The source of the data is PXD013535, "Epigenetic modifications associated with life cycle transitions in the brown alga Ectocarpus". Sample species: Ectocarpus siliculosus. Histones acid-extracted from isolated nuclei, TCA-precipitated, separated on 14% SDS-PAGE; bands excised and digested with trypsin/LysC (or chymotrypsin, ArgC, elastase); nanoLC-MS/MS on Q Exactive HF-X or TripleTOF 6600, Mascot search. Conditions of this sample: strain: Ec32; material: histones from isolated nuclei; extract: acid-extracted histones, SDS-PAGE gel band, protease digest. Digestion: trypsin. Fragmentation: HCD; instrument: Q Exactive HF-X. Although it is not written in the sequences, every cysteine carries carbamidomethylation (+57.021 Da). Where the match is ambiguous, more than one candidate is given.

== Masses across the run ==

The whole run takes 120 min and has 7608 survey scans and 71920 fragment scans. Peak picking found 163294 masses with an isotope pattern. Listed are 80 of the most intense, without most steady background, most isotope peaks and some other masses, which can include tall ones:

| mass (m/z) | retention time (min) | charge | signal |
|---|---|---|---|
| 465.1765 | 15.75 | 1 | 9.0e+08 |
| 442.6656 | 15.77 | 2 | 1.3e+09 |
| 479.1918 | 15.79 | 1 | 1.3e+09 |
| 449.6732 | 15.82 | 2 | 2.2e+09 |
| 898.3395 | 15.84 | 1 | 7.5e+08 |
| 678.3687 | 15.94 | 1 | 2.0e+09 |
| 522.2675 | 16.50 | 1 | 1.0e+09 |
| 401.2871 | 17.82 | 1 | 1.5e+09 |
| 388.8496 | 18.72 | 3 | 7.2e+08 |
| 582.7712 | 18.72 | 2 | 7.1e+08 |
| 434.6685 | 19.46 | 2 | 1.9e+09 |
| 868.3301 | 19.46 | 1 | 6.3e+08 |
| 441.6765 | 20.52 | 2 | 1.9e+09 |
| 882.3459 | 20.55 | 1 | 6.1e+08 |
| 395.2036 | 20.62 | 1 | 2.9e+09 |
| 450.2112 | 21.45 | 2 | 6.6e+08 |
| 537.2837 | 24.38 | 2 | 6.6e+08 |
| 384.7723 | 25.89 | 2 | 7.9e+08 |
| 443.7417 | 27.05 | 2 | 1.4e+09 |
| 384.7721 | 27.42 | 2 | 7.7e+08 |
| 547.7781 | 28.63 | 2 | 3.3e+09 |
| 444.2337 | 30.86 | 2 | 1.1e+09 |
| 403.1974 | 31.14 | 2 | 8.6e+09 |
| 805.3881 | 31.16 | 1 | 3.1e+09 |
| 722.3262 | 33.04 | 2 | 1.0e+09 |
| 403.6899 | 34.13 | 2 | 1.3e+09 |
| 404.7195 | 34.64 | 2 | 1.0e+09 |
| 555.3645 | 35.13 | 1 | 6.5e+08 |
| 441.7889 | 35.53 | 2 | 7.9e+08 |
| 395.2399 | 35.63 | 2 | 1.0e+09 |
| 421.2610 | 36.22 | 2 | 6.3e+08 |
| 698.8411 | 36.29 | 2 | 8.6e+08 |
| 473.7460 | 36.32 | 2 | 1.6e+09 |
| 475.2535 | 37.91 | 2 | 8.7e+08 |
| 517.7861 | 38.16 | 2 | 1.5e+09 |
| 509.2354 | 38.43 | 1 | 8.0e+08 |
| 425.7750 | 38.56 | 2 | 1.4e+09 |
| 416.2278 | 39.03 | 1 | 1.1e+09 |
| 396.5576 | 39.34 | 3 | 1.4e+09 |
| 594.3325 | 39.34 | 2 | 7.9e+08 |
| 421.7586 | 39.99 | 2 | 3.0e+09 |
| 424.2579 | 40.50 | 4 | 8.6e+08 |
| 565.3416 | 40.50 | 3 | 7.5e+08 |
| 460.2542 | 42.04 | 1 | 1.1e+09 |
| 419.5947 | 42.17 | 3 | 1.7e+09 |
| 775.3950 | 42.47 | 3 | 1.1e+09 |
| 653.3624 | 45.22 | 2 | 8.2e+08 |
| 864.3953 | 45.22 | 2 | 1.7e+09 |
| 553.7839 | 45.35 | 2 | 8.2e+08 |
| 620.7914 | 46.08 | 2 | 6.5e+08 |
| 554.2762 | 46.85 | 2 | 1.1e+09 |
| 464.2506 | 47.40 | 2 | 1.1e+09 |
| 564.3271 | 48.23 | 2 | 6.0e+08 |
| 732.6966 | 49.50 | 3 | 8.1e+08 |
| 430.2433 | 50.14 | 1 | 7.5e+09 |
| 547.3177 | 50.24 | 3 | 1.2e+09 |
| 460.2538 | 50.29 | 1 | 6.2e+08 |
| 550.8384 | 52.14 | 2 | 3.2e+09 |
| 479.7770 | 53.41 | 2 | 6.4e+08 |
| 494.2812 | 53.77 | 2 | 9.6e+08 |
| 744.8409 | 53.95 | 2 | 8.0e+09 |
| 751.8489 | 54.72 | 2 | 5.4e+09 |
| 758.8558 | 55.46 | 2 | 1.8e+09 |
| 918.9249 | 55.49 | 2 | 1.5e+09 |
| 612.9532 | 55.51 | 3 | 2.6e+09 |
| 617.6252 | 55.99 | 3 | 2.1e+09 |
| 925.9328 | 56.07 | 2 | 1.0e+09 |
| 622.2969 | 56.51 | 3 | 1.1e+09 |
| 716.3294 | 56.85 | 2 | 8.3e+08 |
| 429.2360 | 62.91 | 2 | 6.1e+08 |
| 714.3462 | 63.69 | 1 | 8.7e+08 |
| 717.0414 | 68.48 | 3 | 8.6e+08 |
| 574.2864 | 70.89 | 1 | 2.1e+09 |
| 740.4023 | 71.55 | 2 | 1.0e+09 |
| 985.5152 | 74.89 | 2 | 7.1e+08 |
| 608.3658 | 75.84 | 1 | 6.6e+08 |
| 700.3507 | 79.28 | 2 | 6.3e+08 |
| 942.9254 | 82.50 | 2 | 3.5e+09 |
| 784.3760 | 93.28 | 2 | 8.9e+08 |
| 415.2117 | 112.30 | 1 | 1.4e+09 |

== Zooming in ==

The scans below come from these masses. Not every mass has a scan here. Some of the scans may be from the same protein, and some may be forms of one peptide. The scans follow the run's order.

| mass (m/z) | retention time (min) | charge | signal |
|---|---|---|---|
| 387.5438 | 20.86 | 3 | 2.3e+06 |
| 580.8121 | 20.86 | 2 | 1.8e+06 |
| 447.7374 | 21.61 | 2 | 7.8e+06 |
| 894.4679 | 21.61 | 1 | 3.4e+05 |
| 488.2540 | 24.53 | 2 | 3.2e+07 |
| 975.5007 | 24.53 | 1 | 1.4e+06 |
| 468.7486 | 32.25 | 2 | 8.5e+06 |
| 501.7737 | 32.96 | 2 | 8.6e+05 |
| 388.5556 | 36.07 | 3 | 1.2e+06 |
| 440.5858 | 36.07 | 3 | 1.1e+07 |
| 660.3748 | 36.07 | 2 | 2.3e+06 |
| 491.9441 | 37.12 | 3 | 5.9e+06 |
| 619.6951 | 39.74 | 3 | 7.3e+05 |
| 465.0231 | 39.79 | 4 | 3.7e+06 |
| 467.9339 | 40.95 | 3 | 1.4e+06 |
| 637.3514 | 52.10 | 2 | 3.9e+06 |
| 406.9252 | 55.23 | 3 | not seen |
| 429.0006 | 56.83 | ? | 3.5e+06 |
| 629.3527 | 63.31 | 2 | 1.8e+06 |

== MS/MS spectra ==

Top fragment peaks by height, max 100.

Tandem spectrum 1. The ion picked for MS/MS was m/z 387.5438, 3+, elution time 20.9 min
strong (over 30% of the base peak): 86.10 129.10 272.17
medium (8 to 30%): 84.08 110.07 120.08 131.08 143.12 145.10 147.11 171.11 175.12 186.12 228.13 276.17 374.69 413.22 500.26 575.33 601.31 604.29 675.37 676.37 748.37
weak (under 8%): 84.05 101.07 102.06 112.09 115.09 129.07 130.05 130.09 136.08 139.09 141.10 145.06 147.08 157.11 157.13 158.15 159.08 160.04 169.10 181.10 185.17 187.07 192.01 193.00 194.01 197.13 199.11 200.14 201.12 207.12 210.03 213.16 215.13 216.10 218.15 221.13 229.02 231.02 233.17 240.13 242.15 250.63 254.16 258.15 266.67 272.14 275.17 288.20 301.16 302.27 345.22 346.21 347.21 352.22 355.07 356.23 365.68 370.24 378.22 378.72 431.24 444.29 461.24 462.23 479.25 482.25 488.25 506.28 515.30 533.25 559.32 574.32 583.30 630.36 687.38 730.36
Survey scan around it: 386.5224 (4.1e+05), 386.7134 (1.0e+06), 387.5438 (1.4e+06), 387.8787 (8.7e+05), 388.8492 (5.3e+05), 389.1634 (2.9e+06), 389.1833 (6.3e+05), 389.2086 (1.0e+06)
Interpretation: GKGGIFTSHTR, 0.99
Source protein: Uncharacterized protein (Esi_0092_0010, D7G8U3)
Assignments:
175.12: y1
276.17: y2
413.22: y3
207.12: y3^2
500.26: y4
250.63: y4^2
601.31: y5
301.16: y5^2
748.37: y6
374.69: y6^2
431.24: y7^2
488.25: y9^2
186.12: b2
157.11: y1-H2O
482.25: y4-H2O
583.30: y5-H2O
730.36: y6-H2O
365.68: y6-H2O^2
479.25: y9-H2O^2
169.10: b2-NH3
228.13: internal GGI
84.08: K-NH3 immonium
86.10: L/I immonium
110.07: H immonium
112.09: R-NH3 immonium
120.08: F immonium

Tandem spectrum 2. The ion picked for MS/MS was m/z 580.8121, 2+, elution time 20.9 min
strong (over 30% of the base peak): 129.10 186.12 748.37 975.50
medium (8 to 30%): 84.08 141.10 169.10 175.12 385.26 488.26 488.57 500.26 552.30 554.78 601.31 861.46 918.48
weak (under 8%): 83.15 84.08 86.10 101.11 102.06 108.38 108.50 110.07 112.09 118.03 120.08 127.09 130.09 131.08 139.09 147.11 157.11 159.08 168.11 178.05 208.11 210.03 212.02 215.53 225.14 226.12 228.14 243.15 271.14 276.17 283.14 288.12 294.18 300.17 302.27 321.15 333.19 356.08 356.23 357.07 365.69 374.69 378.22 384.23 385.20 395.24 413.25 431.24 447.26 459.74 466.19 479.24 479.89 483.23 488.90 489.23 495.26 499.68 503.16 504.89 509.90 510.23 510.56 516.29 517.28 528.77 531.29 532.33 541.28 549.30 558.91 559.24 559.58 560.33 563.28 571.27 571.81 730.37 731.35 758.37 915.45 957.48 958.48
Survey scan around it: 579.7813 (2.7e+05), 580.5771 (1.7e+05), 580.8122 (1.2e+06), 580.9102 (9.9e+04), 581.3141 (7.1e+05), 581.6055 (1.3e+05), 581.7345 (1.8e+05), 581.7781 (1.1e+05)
The same neutral mass as scan 1, in a different charge state and at about the same time. Recurring here: scan 1's y1, y2, y4, y5, y6, y6^2, y7^2 and y9^2.
Interpretation: GKGGIFTSHTR, 0.99
Source protein: Uncharacterized protein (Esi_0092_0010, D7G8U3)
Assignments:
175.12: y1
276.17: y2
500.26: y4
601.31: y5
748.37: y6
374.69: y6^2
861.46: y7
431.24: y7^2
918.48: y8
459.74: y8^2
975.50: y9
488.26: y9^2
552.30: y10^2
186.12: b2
243.15: b3
300.17: b4
413.25: b5
560.33: b6
157.11: y1-H2O
483.23: y4-NH3
730.37: y6-H2O
731.35: y6-NH3
957.48: y9-H2O
958.48: y9-NH3
168.11: b2-H2O
169.10: b2-NH3
225.14: b3-H2O
226.12: b3-NH3
283.14: b4-NH3
395.24: b5-H2O
385.26: a5
571.81: parent-H2O^2
228.14: internal GGI
356.23: internal KGGI
84.08: K-NH3 immonium
86.10: L/I immonium
101.11: K immonium
110.07: H immonium
112.09: R-NH3 immonium
120.08: F immonium

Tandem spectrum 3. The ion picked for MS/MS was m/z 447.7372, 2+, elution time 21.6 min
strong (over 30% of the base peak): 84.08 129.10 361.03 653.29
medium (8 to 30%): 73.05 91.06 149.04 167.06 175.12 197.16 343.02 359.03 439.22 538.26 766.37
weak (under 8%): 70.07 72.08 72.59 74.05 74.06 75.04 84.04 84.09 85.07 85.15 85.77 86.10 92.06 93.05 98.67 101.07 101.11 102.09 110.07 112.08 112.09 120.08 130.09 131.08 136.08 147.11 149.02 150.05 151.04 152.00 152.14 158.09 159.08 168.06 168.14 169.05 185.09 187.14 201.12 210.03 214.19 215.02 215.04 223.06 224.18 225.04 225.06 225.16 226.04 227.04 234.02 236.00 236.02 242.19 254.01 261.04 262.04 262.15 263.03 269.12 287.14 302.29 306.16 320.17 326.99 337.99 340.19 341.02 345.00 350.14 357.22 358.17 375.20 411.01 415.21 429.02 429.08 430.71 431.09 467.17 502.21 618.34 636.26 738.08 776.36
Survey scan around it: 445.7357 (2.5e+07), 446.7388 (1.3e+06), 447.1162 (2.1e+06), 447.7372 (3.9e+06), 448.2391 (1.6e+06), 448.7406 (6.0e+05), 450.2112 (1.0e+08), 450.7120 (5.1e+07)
Interpretation: KLDYAER, 0.99
Source protein: Uncharacterized protein (Esi_0092_0010, D7G8U3)
Assignments:
175.12: y1
375.20: y3
538.26: y4
653.29: y5
766.37: y6
242.19: b2
357.22: b3
158.09: y1-NH3
287.14: y2-NH3
358.17: y3-NH3
636.26: y5-NH3
224.18: b2-H2O
225.16: b2-NH3
340.19: b3-NH3
101.11: a1
214.19: a2
439.22: parent-NH3^2
350.14: internal DYA
84.04: E-H2O immonium
84.08: K-NH3 immonium
86.10: L/I immonium
112.09: R-NH3 immonium
136.08: Y immonium

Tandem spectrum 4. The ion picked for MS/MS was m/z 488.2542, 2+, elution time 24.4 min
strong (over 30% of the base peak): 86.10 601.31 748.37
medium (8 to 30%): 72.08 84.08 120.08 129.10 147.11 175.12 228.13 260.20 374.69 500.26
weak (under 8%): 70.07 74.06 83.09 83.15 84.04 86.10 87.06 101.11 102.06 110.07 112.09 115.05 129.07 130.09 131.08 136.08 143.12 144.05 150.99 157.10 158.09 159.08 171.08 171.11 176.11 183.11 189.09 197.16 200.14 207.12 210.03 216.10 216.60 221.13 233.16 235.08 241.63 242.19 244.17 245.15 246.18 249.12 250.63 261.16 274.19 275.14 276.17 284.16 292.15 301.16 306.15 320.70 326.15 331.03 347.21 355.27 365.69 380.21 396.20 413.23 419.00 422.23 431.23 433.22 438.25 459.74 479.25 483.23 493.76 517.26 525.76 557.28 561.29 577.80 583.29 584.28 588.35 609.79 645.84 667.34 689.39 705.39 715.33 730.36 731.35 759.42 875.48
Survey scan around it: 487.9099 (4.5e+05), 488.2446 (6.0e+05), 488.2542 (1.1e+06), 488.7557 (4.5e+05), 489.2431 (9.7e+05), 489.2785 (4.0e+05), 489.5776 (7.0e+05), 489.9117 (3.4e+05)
Compared with scan 1, this peptide measures about 185.12 Da lighter. The peaks in common include that scan's y3, y4, y4^2, y5, y5^2, y6, y6^2 and y7^2.
Interpretation: GGIFTSHTR, 0.99
Source protein: Uncharacterized protein (Esi_0092_0010, D7G8U3)
Assignments:
175.12: y1
276.17: y2
413.23: y3
500.26: y4
250.63: y4^2
601.31: y5
301.16: y5^2
748.37: y6
374.69: y6^2
431.23: y7^2
459.74: y8^2
115.05: b2
228.13: b3
158.09: y1-NH3
396.20: y3-NH3
483.23: y4-NH3
241.63: y4-H2O^2
583.29: y5-H2O
584.28: y5-NH3
292.15: y5-H2O^2
730.36: y6-H2O
731.35: y6-NH3
365.69: y6-H2O^2
422.23: y7-H2O^2
87.06: a2
200.14: a3
479.25: parent-H2O^2
143.12: internal GI-CO
171.08: internal TS-H2O
171.11: internal GI
189.09: internal TS
221.13: internal FT-CO
233.16: internal IF-CO
249.12: internal FT
261.16: internal IF
326.15: internal TSH
74.06: T immonium
86.10: L/I immonium
110.07: H immonium
112.09: R-NH3 immonium
120.08: F immonium

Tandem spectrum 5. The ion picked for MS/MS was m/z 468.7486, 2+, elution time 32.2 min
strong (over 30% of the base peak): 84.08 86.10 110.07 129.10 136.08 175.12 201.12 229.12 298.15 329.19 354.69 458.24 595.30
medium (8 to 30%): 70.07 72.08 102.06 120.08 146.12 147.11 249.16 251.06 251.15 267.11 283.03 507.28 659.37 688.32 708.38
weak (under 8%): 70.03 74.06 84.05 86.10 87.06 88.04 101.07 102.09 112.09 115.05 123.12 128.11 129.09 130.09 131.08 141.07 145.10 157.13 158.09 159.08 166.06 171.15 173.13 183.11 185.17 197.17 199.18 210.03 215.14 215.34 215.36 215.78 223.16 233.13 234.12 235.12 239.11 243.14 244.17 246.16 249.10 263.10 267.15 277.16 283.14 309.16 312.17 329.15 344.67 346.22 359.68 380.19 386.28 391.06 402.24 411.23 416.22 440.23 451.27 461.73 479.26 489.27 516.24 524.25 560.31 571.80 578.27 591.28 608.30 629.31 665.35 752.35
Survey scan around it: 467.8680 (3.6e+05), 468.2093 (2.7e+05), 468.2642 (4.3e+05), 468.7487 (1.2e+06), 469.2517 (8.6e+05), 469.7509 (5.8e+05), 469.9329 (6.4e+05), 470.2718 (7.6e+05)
Interpretation: DLIHEPGR, 0.99
Source protein: Uncharacterized protein (Esi_0092_0010, D7G8U3)
Assignments:
175.12: y1
329.19: y3
458.24: y4
595.30: y5
298.15: y5^2
708.38: y6
354.69: y6^2
411.23: y7^2
229.12: b2
479.26: b4
608.30: b5
158.09: y1-NH3
312.17: y3-NH3
440.23: y4-H2O
578.27: y5-NH3
88.04: a1
201.12: a2
451.27: a4
223.16: internal IH-CO
239.11: internal HE-CO
249.10: internal HE-H2O
251.15: internal IH
267.11: internal HE
380.19: internal IHE
70.07: P immonium
84.05: E-H2O immonium
86.10: L/I immonium
102.06: E immonium
110.07: H immonium
112.09: R-NH3 immonium

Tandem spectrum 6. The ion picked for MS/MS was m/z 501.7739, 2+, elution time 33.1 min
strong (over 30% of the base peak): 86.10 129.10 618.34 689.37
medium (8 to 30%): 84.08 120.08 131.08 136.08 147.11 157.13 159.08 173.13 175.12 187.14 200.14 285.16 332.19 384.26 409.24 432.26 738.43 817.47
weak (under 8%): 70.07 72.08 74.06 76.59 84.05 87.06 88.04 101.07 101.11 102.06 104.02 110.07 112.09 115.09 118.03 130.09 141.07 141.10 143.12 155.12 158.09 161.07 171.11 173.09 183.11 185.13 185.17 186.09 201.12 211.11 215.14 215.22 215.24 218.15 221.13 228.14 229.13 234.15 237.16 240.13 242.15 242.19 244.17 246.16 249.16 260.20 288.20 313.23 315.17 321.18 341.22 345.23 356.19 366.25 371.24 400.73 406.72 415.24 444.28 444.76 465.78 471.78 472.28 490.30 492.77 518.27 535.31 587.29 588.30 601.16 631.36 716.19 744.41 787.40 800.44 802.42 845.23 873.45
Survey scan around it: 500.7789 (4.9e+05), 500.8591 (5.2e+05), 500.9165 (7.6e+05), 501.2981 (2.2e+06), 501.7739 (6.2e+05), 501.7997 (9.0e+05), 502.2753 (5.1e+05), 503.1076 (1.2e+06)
Interpretation: TVGNIM[+15.9949]PVR, 0.70
Source protein: Uncharacterized protein (Esi_0092_0010, D7G8U3), if the peptide is right
Assignments:
175.12: y1
371.24: y3
518.27: y4
631.36: y5
802.42: y7
201.12: b2
158.09: y1-NH3
738.43: y7-CH4SO
183.11: b2-H2O
240.13: b3-H2O
74.06: a1
173.13: a2
492.77: parent-H2O^2
70.07: P immonium
72.08: V immonium
86.10: L/I immonium
87.06: N immonium
112.09: R-NH3 immonium

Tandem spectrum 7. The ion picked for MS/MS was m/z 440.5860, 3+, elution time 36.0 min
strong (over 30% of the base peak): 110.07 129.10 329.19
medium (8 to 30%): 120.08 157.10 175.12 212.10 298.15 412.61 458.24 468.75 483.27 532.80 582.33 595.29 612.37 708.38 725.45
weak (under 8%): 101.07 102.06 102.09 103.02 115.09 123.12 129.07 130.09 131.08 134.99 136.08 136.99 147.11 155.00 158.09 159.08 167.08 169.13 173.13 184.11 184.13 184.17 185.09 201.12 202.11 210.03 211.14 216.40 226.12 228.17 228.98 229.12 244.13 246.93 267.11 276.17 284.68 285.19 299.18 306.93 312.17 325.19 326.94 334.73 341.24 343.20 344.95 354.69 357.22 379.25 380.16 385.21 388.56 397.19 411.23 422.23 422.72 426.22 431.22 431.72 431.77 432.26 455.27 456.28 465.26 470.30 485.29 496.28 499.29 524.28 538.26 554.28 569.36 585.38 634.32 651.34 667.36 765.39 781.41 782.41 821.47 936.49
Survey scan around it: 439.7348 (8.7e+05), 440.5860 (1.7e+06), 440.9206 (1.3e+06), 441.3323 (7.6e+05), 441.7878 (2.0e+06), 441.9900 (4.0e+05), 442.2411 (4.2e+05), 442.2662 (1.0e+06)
Compared with scan 5, this peptide measures about 383.25 Da heavier. Recurring here: scan 5's y1, y3, y4, y5, y5^2, y6, y6^2 and y7^2. Moved by the same mass: that scan's b2 to 612.37 (b6 here).
Interpretation: GVVKDLIHEPGR, 0.99
Source protein: Uncharacterized protein (Esi_0092_0010, D7G8U3)
Assignments:
175.12: y1
329.19: y3
458.24: y4
595.29: y5
298.15: y5^2
708.38: y6
354.69: y6^2
821.47: y7
411.23: y7^2
936.49: y8
468.75: y8^2
532.80: y9^2
582.33: y10^2
388.56: y10^3
157.10: b2
499.29: b5
612.37: b6
725.45: b7
496.28: b9^2
158.09: y1-NH3
312.17: y3-NH3
524.28: y9-NH3^2
129.10: a2
228.17: a3
201.12: internal DL-CO
229.12: internal DL
244.13: internal KD
267.11: internal HE
343.20: internal VKD
357.22: internal KDL
456.28: internal VKDL
470.30: internal KDLI
102.06: E immonium
110.07: H immonium

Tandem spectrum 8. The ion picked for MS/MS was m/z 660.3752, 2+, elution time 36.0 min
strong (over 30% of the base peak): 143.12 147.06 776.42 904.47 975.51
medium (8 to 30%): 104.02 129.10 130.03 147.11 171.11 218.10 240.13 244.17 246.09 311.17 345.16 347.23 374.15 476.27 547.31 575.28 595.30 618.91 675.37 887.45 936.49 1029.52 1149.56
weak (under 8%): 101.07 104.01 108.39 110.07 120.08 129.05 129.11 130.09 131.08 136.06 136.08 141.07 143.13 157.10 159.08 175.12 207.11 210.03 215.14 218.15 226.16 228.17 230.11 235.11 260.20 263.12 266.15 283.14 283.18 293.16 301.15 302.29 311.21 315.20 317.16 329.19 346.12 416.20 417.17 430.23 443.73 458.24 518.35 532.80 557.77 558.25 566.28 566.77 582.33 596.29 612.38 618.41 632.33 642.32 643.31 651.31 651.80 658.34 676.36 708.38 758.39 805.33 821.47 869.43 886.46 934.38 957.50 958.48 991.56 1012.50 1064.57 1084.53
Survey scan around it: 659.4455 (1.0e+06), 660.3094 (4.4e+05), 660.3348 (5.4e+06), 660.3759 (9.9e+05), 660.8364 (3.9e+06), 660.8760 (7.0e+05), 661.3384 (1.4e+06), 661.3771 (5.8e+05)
The same neutral mass as scan 7, in a different charge state and at about the same time. Recurring here: that scan's y3, y4, y5, y6, y7, y8, y9^2 and y10^2.
Interpretation: GVVKDLIHEPGR, 0.90
Source protein: Uncharacterized protein (Esi_0092_0010, D7G8U3)
Assignments:
175.12: y1
329.19: y3
458.24: y4
595.30: y5
708.38: y6
821.47: y7
936.49: y8
1064.57: y9
532.80: y9^2
582.33: y10^2
157.10: b2
612.38: b6
991.56: b9
129.10: a2
228.17: a3
110.07: H immonium
129.11: R immonium

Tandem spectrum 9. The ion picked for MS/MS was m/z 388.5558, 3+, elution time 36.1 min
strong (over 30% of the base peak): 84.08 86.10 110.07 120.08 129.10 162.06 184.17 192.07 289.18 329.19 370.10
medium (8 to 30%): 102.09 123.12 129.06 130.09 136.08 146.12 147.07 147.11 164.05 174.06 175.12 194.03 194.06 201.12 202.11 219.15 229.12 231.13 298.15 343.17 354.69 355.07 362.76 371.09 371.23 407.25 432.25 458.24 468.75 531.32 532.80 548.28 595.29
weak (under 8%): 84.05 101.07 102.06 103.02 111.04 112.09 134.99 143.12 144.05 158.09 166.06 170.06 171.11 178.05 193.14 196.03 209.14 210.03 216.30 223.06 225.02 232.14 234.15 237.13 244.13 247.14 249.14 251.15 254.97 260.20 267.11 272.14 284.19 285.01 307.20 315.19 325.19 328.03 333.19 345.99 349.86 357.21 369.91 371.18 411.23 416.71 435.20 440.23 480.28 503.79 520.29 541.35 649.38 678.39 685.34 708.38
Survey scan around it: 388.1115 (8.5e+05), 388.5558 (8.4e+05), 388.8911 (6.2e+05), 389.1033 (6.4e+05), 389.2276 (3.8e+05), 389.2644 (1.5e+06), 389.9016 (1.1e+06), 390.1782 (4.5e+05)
Against scan 8, this peptide measures about 156.09 Da lighter. The two peak together, so the shorter may have broken off the longer in the ion source. Shared peaks include that scan's y1, y3, y4, y5, y6 and y9^2.
Interpretation: VKDLIHEPGR, 0.99
Source protein: Uncharacterized protein (Esi_0092_0010, D7G8U3)
Assignments:
175.12: y1
232.14: y2
329.19: y3
458.24: y4
595.29: y5
298.15: y5^2
708.38: y6
354.69: y6^2
411.23: y7^2
468.75: y8^2
532.80: y9^2
158.09: y1-NH3
440.23: y4-H2O
357.21: internal KDL
84.05: E-H2O immonium
84.08: K-NH3 immonium
86.10: L/I immonium
102.06: E immonium
110.07: H immonium
112.09: R-NH3 immonium

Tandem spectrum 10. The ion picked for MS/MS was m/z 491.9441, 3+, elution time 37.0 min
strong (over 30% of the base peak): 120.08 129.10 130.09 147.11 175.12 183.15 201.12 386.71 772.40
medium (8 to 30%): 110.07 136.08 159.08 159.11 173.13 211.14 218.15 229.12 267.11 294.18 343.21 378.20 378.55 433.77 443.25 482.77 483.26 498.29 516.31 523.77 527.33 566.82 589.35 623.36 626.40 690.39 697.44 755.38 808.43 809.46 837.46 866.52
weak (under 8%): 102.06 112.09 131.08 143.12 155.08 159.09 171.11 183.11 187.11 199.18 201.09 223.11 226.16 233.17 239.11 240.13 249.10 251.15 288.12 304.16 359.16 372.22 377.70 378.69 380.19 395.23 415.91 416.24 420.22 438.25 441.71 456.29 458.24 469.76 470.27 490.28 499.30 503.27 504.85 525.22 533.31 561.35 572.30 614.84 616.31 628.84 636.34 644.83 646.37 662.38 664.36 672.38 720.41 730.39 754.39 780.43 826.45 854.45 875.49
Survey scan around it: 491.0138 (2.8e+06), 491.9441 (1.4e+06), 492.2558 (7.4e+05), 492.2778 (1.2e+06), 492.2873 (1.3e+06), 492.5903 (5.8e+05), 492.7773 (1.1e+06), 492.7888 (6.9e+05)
Against scan 5, this peptide measures about 537.33 Da heavier. Recurring here: that scan's b2. Moved by the same mass, divided by the ion's charge: that scan's y3 to 866.52 (y9 here), y5^2 to 566.82 (y11^2 here), y6^2 to 623.36 (y12^2 here).
Interpretation: DLIHEPGRGAPLAK, 0.99
Source protein: Uncharacterized protein (Esi_0092_0010, D7G8U3)
Assignments:
147.11: y1
218.15: y2
866.52: y9
433.77: y9^2
498.29: y10^2
566.82: y11^2
623.36: y12^2
415.91: y12^3
229.12: b2
240.13: b4^2
523.77: b10^2
572.30: b11^2
628.84: b12^2
664.36: b13^2
129.10: y1-H2O
130.09: y1-NH3
614.84: y12-NH3^2
201.12: a2
380.19: internal IHE
102.06: E immonium
110.07: H immonium
112.09: R-NH3 immonium
416.24: y12^3 isotope
Probable second peptide in the scan: RLYGVTFK, 2+, precursor 492.29. Ions: y2 294.18, y3 395.23, b4 490.28, b5 589.35, b6 690.39, b7 837.46

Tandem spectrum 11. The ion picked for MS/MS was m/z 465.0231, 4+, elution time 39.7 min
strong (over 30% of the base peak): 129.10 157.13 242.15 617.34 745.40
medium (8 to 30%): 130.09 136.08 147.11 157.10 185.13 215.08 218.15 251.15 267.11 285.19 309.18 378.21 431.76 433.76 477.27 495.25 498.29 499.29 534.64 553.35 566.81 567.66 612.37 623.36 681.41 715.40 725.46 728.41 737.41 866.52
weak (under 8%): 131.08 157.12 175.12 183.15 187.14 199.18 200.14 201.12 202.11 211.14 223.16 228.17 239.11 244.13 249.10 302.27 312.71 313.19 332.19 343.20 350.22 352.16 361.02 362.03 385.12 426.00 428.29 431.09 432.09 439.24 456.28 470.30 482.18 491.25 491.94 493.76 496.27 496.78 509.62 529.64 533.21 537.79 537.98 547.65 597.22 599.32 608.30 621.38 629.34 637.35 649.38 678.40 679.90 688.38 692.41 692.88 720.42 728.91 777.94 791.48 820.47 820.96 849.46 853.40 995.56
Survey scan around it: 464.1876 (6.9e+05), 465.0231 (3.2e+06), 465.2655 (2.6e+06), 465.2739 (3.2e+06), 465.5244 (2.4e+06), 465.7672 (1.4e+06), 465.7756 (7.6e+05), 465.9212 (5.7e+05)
Relative to scan 10, the neutral mass is about 383.25 Da heavier. Shared peaks include that scan's y1, y2, y9, y9^2, y10^2, y11^2 and y12^2. Shifted by that mass, divided by the ion's charge: that scan's b2 to 612.37 (b6 here), b4^2 to 431.76 (b8^2 here), b10^2 to 715.40 (b14^2 here), b12^2 to 820.47 (b16^2 here).
Interpretation: GVVKDLIHEPGRGAPLAK, 0.99
Source protein: Uncharacterized protein (Esi_0092_0010, D7G8U3)
Assignments:
147.11: y1
218.15: y2
428.29: y4
866.52: y9
433.76: y9^2
995.56: y10
498.29: y10^2
566.81: y11^2
378.21: y11^3
623.36: y12^2
679.90: y13^2
737.41: y14^2
491.94: y14^3
534.64: y15^3
567.66: y16^3
426.00: y16^4
157.10: b2
499.29: b5
612.37: b6
725.46: b7
431.76: b8^2
715.40: b14^2
477.27: b14^3
509.62: b15^3
820.47: b16^2
130.09: y1-NH3
200.14: y2-H2O
201.12: y2-NH3
728.41: y14-H2O^2
728.91: y14-NH3^2
129.10: a2
228.17: a3
157.13: internal LA-CO
183.15: internal PL-CO
185.13: internal LA
211.14: internal PL
223.16: internal IH-CO
239.11: internal HE-CO
244.13: internal KD
249.10: internal HE-H2O
251.15: internal IH
267.11: internal HE
343.20: internal VKD
439.24: internal PGRGA
470.30: internal KDLI
820.96: b16^2 isotope

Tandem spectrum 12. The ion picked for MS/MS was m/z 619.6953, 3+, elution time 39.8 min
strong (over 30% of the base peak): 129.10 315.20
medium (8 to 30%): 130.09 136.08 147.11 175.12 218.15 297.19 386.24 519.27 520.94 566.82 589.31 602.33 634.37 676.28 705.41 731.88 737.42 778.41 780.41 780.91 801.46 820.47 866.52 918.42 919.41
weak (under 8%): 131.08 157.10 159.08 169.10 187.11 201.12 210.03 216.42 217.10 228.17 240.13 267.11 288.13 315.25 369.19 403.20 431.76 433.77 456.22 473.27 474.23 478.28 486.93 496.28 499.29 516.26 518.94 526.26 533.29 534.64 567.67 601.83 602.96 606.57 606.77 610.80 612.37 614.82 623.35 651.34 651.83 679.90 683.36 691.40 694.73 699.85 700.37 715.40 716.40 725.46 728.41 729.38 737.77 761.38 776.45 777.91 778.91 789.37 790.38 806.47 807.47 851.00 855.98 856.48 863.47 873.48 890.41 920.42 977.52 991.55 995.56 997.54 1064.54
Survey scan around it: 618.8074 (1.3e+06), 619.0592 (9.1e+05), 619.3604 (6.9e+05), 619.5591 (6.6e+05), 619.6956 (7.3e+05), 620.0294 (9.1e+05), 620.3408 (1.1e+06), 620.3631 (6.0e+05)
The same neutral mass as scan 11, in a different charge state and at about the same time. Recurring here: scan 11's y9^2, y10, y11^2, y12^2, y13^2, y14^2, y15^3 and y16^3.
Interpretation: GVVKDLIHEPGRGAPLAK, 0.95
Source protein: Uncharacterized protein (Esi_0092_0010, D7G8U3)
Assignments:
147.11: y1
218.15: y2
866.52: y9
433.77: y9^2
995.56: y10
566.82: y11^2
623.35: y12^2
679.90: y13^2
737.42: y14^2
801.46: y15^2
534.64: y15^3
851.00: y16^2
567.67: y16^3
157.10: b2
499.29: b5
612.37: b6
725.46: b7
431.76: b8^2
991.55: b9
496.28: b9^2
715.40: b14^2
820.47: b16^2
855.98: b17^2
130.09: y1-NH3
201.12: y2-NH3
728.41: y14-H2O^2
129.10: a2
228.17: a3
856.48: b17^2 isotope

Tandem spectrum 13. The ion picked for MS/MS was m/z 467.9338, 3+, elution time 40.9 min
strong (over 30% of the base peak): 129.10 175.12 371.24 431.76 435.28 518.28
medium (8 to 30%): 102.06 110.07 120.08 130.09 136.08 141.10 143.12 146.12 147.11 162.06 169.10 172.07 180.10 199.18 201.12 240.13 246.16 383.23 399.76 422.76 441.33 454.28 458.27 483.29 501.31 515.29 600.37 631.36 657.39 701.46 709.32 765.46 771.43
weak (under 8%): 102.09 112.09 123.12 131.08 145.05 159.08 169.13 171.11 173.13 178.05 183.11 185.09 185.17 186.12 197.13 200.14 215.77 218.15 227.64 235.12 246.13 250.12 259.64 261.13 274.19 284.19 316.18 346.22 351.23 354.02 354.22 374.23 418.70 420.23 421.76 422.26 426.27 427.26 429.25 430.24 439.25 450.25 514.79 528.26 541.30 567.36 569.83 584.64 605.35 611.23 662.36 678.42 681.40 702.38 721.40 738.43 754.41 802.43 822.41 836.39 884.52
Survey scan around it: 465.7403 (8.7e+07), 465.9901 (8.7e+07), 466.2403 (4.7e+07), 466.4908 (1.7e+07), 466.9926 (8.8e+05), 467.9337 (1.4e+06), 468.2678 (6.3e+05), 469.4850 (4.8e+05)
Interpretation: KASLTVGNIM[+15.9949]PVR, 0.99
Source protein: Uncharacterized protein (Esi_0092_0010, D7G8U3)
Assignments:
175.12: y1
274.19: y2
371.24: y3
186.12: y3^2
518.28: y4
259.64: y4^2
631.36: y5
316.18: y5^2
802.43: y7
200.14: b2
501.31: b5
600.37: b6
657.39: b7
771.43: b8
884.52: b9
354.22: y3-NH3
454.28: y4-CH4SO
227.64: y4-CH4SO^2
567.36: y5-CH4SO
681.40: y6-CH4SO
738.43: y7-CH4SO
183.11: b2-NH3
383.23: b4-NH3
483.29: b5-H2O
754.41: b8-NH3
112.09: R-NH3 immonium

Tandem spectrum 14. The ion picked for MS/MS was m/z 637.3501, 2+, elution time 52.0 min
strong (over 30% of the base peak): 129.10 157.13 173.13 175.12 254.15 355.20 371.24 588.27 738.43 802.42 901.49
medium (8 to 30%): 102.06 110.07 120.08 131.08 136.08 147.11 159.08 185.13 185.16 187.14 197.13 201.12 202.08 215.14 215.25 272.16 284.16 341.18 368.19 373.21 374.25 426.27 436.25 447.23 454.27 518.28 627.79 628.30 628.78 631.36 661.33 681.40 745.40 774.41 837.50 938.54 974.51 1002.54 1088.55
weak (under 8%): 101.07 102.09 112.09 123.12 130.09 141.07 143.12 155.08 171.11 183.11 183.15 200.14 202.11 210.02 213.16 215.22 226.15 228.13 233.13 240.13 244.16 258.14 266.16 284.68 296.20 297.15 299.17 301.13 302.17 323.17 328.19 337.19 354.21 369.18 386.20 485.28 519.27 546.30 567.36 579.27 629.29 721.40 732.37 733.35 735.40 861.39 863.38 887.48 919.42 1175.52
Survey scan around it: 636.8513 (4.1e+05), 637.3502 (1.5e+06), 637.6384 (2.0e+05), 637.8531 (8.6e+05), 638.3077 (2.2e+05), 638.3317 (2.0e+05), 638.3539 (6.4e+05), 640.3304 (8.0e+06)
Against scan 13, the neutral mass is about 128.09 Da lighter. Shared peaks include that scan's y1, y3, y4, y5 and y7. Moved by the same mass: that scan's b5 to 373.21 (b4 here).
Interpretation: ASLTVGNIM[+15.9949]PVR, 0.99
Source protein: Uncharacterized protein (Esi_0092_0010, D7G8U3)
Assignments:
175.12: y1
371.24: y3
518.28: y4
631.36: y5
745.40: y6
802.42: y7
901.49: y8
1002.54: y9
159.08: b2
272.16: b3
373.21: b4
354.21: y3-NH3
567.36: y5-CH4SO
681.40: y6-CH4SO
738.43: y7-CH4SO
837.50: y8-CH4SO
938.54: y9-CH4SO
141.07: b2-H2O
254.15: b3-H2O
355.20: b4-H2O
454.27: b5-H2O
131.08: a2
244.16: a3
240.13: internal TVG-H2O
258.14: internal TVG
302.17: internal SLT
112.09: R-NH3 immonium

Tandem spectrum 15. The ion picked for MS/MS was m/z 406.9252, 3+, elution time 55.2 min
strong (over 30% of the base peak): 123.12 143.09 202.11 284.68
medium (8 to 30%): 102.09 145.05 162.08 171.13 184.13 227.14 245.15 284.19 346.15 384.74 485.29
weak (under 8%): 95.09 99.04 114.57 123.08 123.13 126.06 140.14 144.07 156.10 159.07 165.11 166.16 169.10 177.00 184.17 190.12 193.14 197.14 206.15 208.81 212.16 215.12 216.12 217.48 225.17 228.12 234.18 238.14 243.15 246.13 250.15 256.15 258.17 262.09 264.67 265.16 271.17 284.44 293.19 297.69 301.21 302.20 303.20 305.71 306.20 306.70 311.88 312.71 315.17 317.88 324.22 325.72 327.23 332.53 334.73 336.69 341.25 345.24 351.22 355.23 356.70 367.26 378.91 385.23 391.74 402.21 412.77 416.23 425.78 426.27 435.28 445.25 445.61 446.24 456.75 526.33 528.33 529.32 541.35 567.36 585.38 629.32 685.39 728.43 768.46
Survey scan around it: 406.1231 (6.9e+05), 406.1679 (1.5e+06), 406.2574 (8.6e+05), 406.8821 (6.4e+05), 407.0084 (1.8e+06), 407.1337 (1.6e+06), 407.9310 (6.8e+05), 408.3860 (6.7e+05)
Interpretation: no confident match

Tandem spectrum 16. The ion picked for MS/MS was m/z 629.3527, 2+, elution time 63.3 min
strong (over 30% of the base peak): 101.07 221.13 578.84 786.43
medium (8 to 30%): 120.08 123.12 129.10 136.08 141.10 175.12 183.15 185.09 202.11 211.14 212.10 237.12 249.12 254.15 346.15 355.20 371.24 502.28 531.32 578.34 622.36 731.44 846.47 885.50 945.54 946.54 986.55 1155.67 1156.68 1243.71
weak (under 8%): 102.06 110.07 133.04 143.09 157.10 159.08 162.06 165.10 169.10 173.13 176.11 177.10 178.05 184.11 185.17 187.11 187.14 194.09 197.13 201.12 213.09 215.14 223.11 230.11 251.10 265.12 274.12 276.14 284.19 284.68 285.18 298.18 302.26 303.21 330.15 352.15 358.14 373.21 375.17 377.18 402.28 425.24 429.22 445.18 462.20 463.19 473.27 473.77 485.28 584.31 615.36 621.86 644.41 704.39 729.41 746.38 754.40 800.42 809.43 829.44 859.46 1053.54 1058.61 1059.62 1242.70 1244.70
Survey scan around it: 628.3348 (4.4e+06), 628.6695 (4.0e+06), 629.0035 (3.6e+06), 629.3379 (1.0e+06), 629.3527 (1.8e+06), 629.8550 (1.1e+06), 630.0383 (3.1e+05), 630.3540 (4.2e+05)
Relative to scan 14, this peptide measures about 15.99 Da lighter. The peaks in common include scan 14's b2, b4, y1 and y3. Shifted by that mass: scan 14's y4 to 502.28, y5 to 615.36, y6 to 729.41, y7 to 786.43, y8 to 885.50.
Interpretation: ASLTVGNIMPVR, 0.90
Source protein: Uncharacterized protein (Esi_0092_0010, D7G8U3)
Assignments:
175.12: y1
371.24: y3
502.28: y4
615.36: y5
729.41: y6
786.43: y7
885.50: y8
986.55: y9
159.08: b2
373.21: b4
254.15: b3-H2O
355.20: b4-H2O

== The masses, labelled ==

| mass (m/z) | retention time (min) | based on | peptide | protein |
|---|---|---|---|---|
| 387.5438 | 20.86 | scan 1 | GKGGIFTSHTR | Uncharacterized protein (D7G8U3) |
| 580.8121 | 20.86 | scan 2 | GKGGIFTSHTR | Uncharacterized protein (D7G8U3) |
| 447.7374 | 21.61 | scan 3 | KLDYAER | Uncharacterized protein (D7G8U3) |
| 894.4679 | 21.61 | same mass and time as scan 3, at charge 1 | KLDYAER | Uncharacterized protein (D7G8U3) |
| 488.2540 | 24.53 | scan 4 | GGIFTSHTR | Uncharacterized protein (D7G8U3) |
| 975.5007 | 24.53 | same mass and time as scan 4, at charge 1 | GGIFTSHTR | Uncharacterized protein (D7G8U3) |
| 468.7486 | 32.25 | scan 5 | DLIHEPGR | Uncharacterized protein (D7G8U3) |
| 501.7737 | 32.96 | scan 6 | TVGNIM[+15.9949]PVR (uncertain) | Uncharacterized protein (D7G8U3), if the peptide is right |
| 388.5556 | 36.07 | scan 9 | VKDLIHEPGR | Uncharacterized protein (D7G8U3) |
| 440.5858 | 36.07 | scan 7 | GVVKDLIHEPGR | Uncharacterized protein (D7G8U3) |
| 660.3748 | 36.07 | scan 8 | GVVKDLIHEPGR | Uncharacterized protein (D7G8U3) |
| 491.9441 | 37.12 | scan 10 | DLIHEPGRGAPLAK | Uncharacterized protein (D7G8U3) |
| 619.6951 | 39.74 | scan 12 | GVVKDLIHEPGRGAPLAK | Uncharacterized protein (D7G8U3) |
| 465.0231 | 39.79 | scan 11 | GVVKDLIHEPGRGAPLAK | Uncharacterized protein (D7G8U3) |
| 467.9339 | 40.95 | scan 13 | KASLTVGNIM[+15.9949]PVR | Uncharacterized protein (D7G8U3) |
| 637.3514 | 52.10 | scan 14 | ASLTVGNIM[+15.9949]PVR | Uncharacterized protein (D7G8U3) |
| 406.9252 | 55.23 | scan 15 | unassigned | - |
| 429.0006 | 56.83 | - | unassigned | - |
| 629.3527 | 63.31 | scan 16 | ASLTVGNIMPVR | Uncharacterized protein (D7G8U3) |

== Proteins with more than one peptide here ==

- Scans 1, 2, 3, 4, 5, 7, 8, 9, 10, 11, 12, 13, 14 and 16: 10 peptides of Uncharacterized protein (Esi_0092_0010, D7G8U3). These scans cover residues 11-21, 31-37, 43-60 and 93-105 of its 254 residues. Scan 6 may belong here too.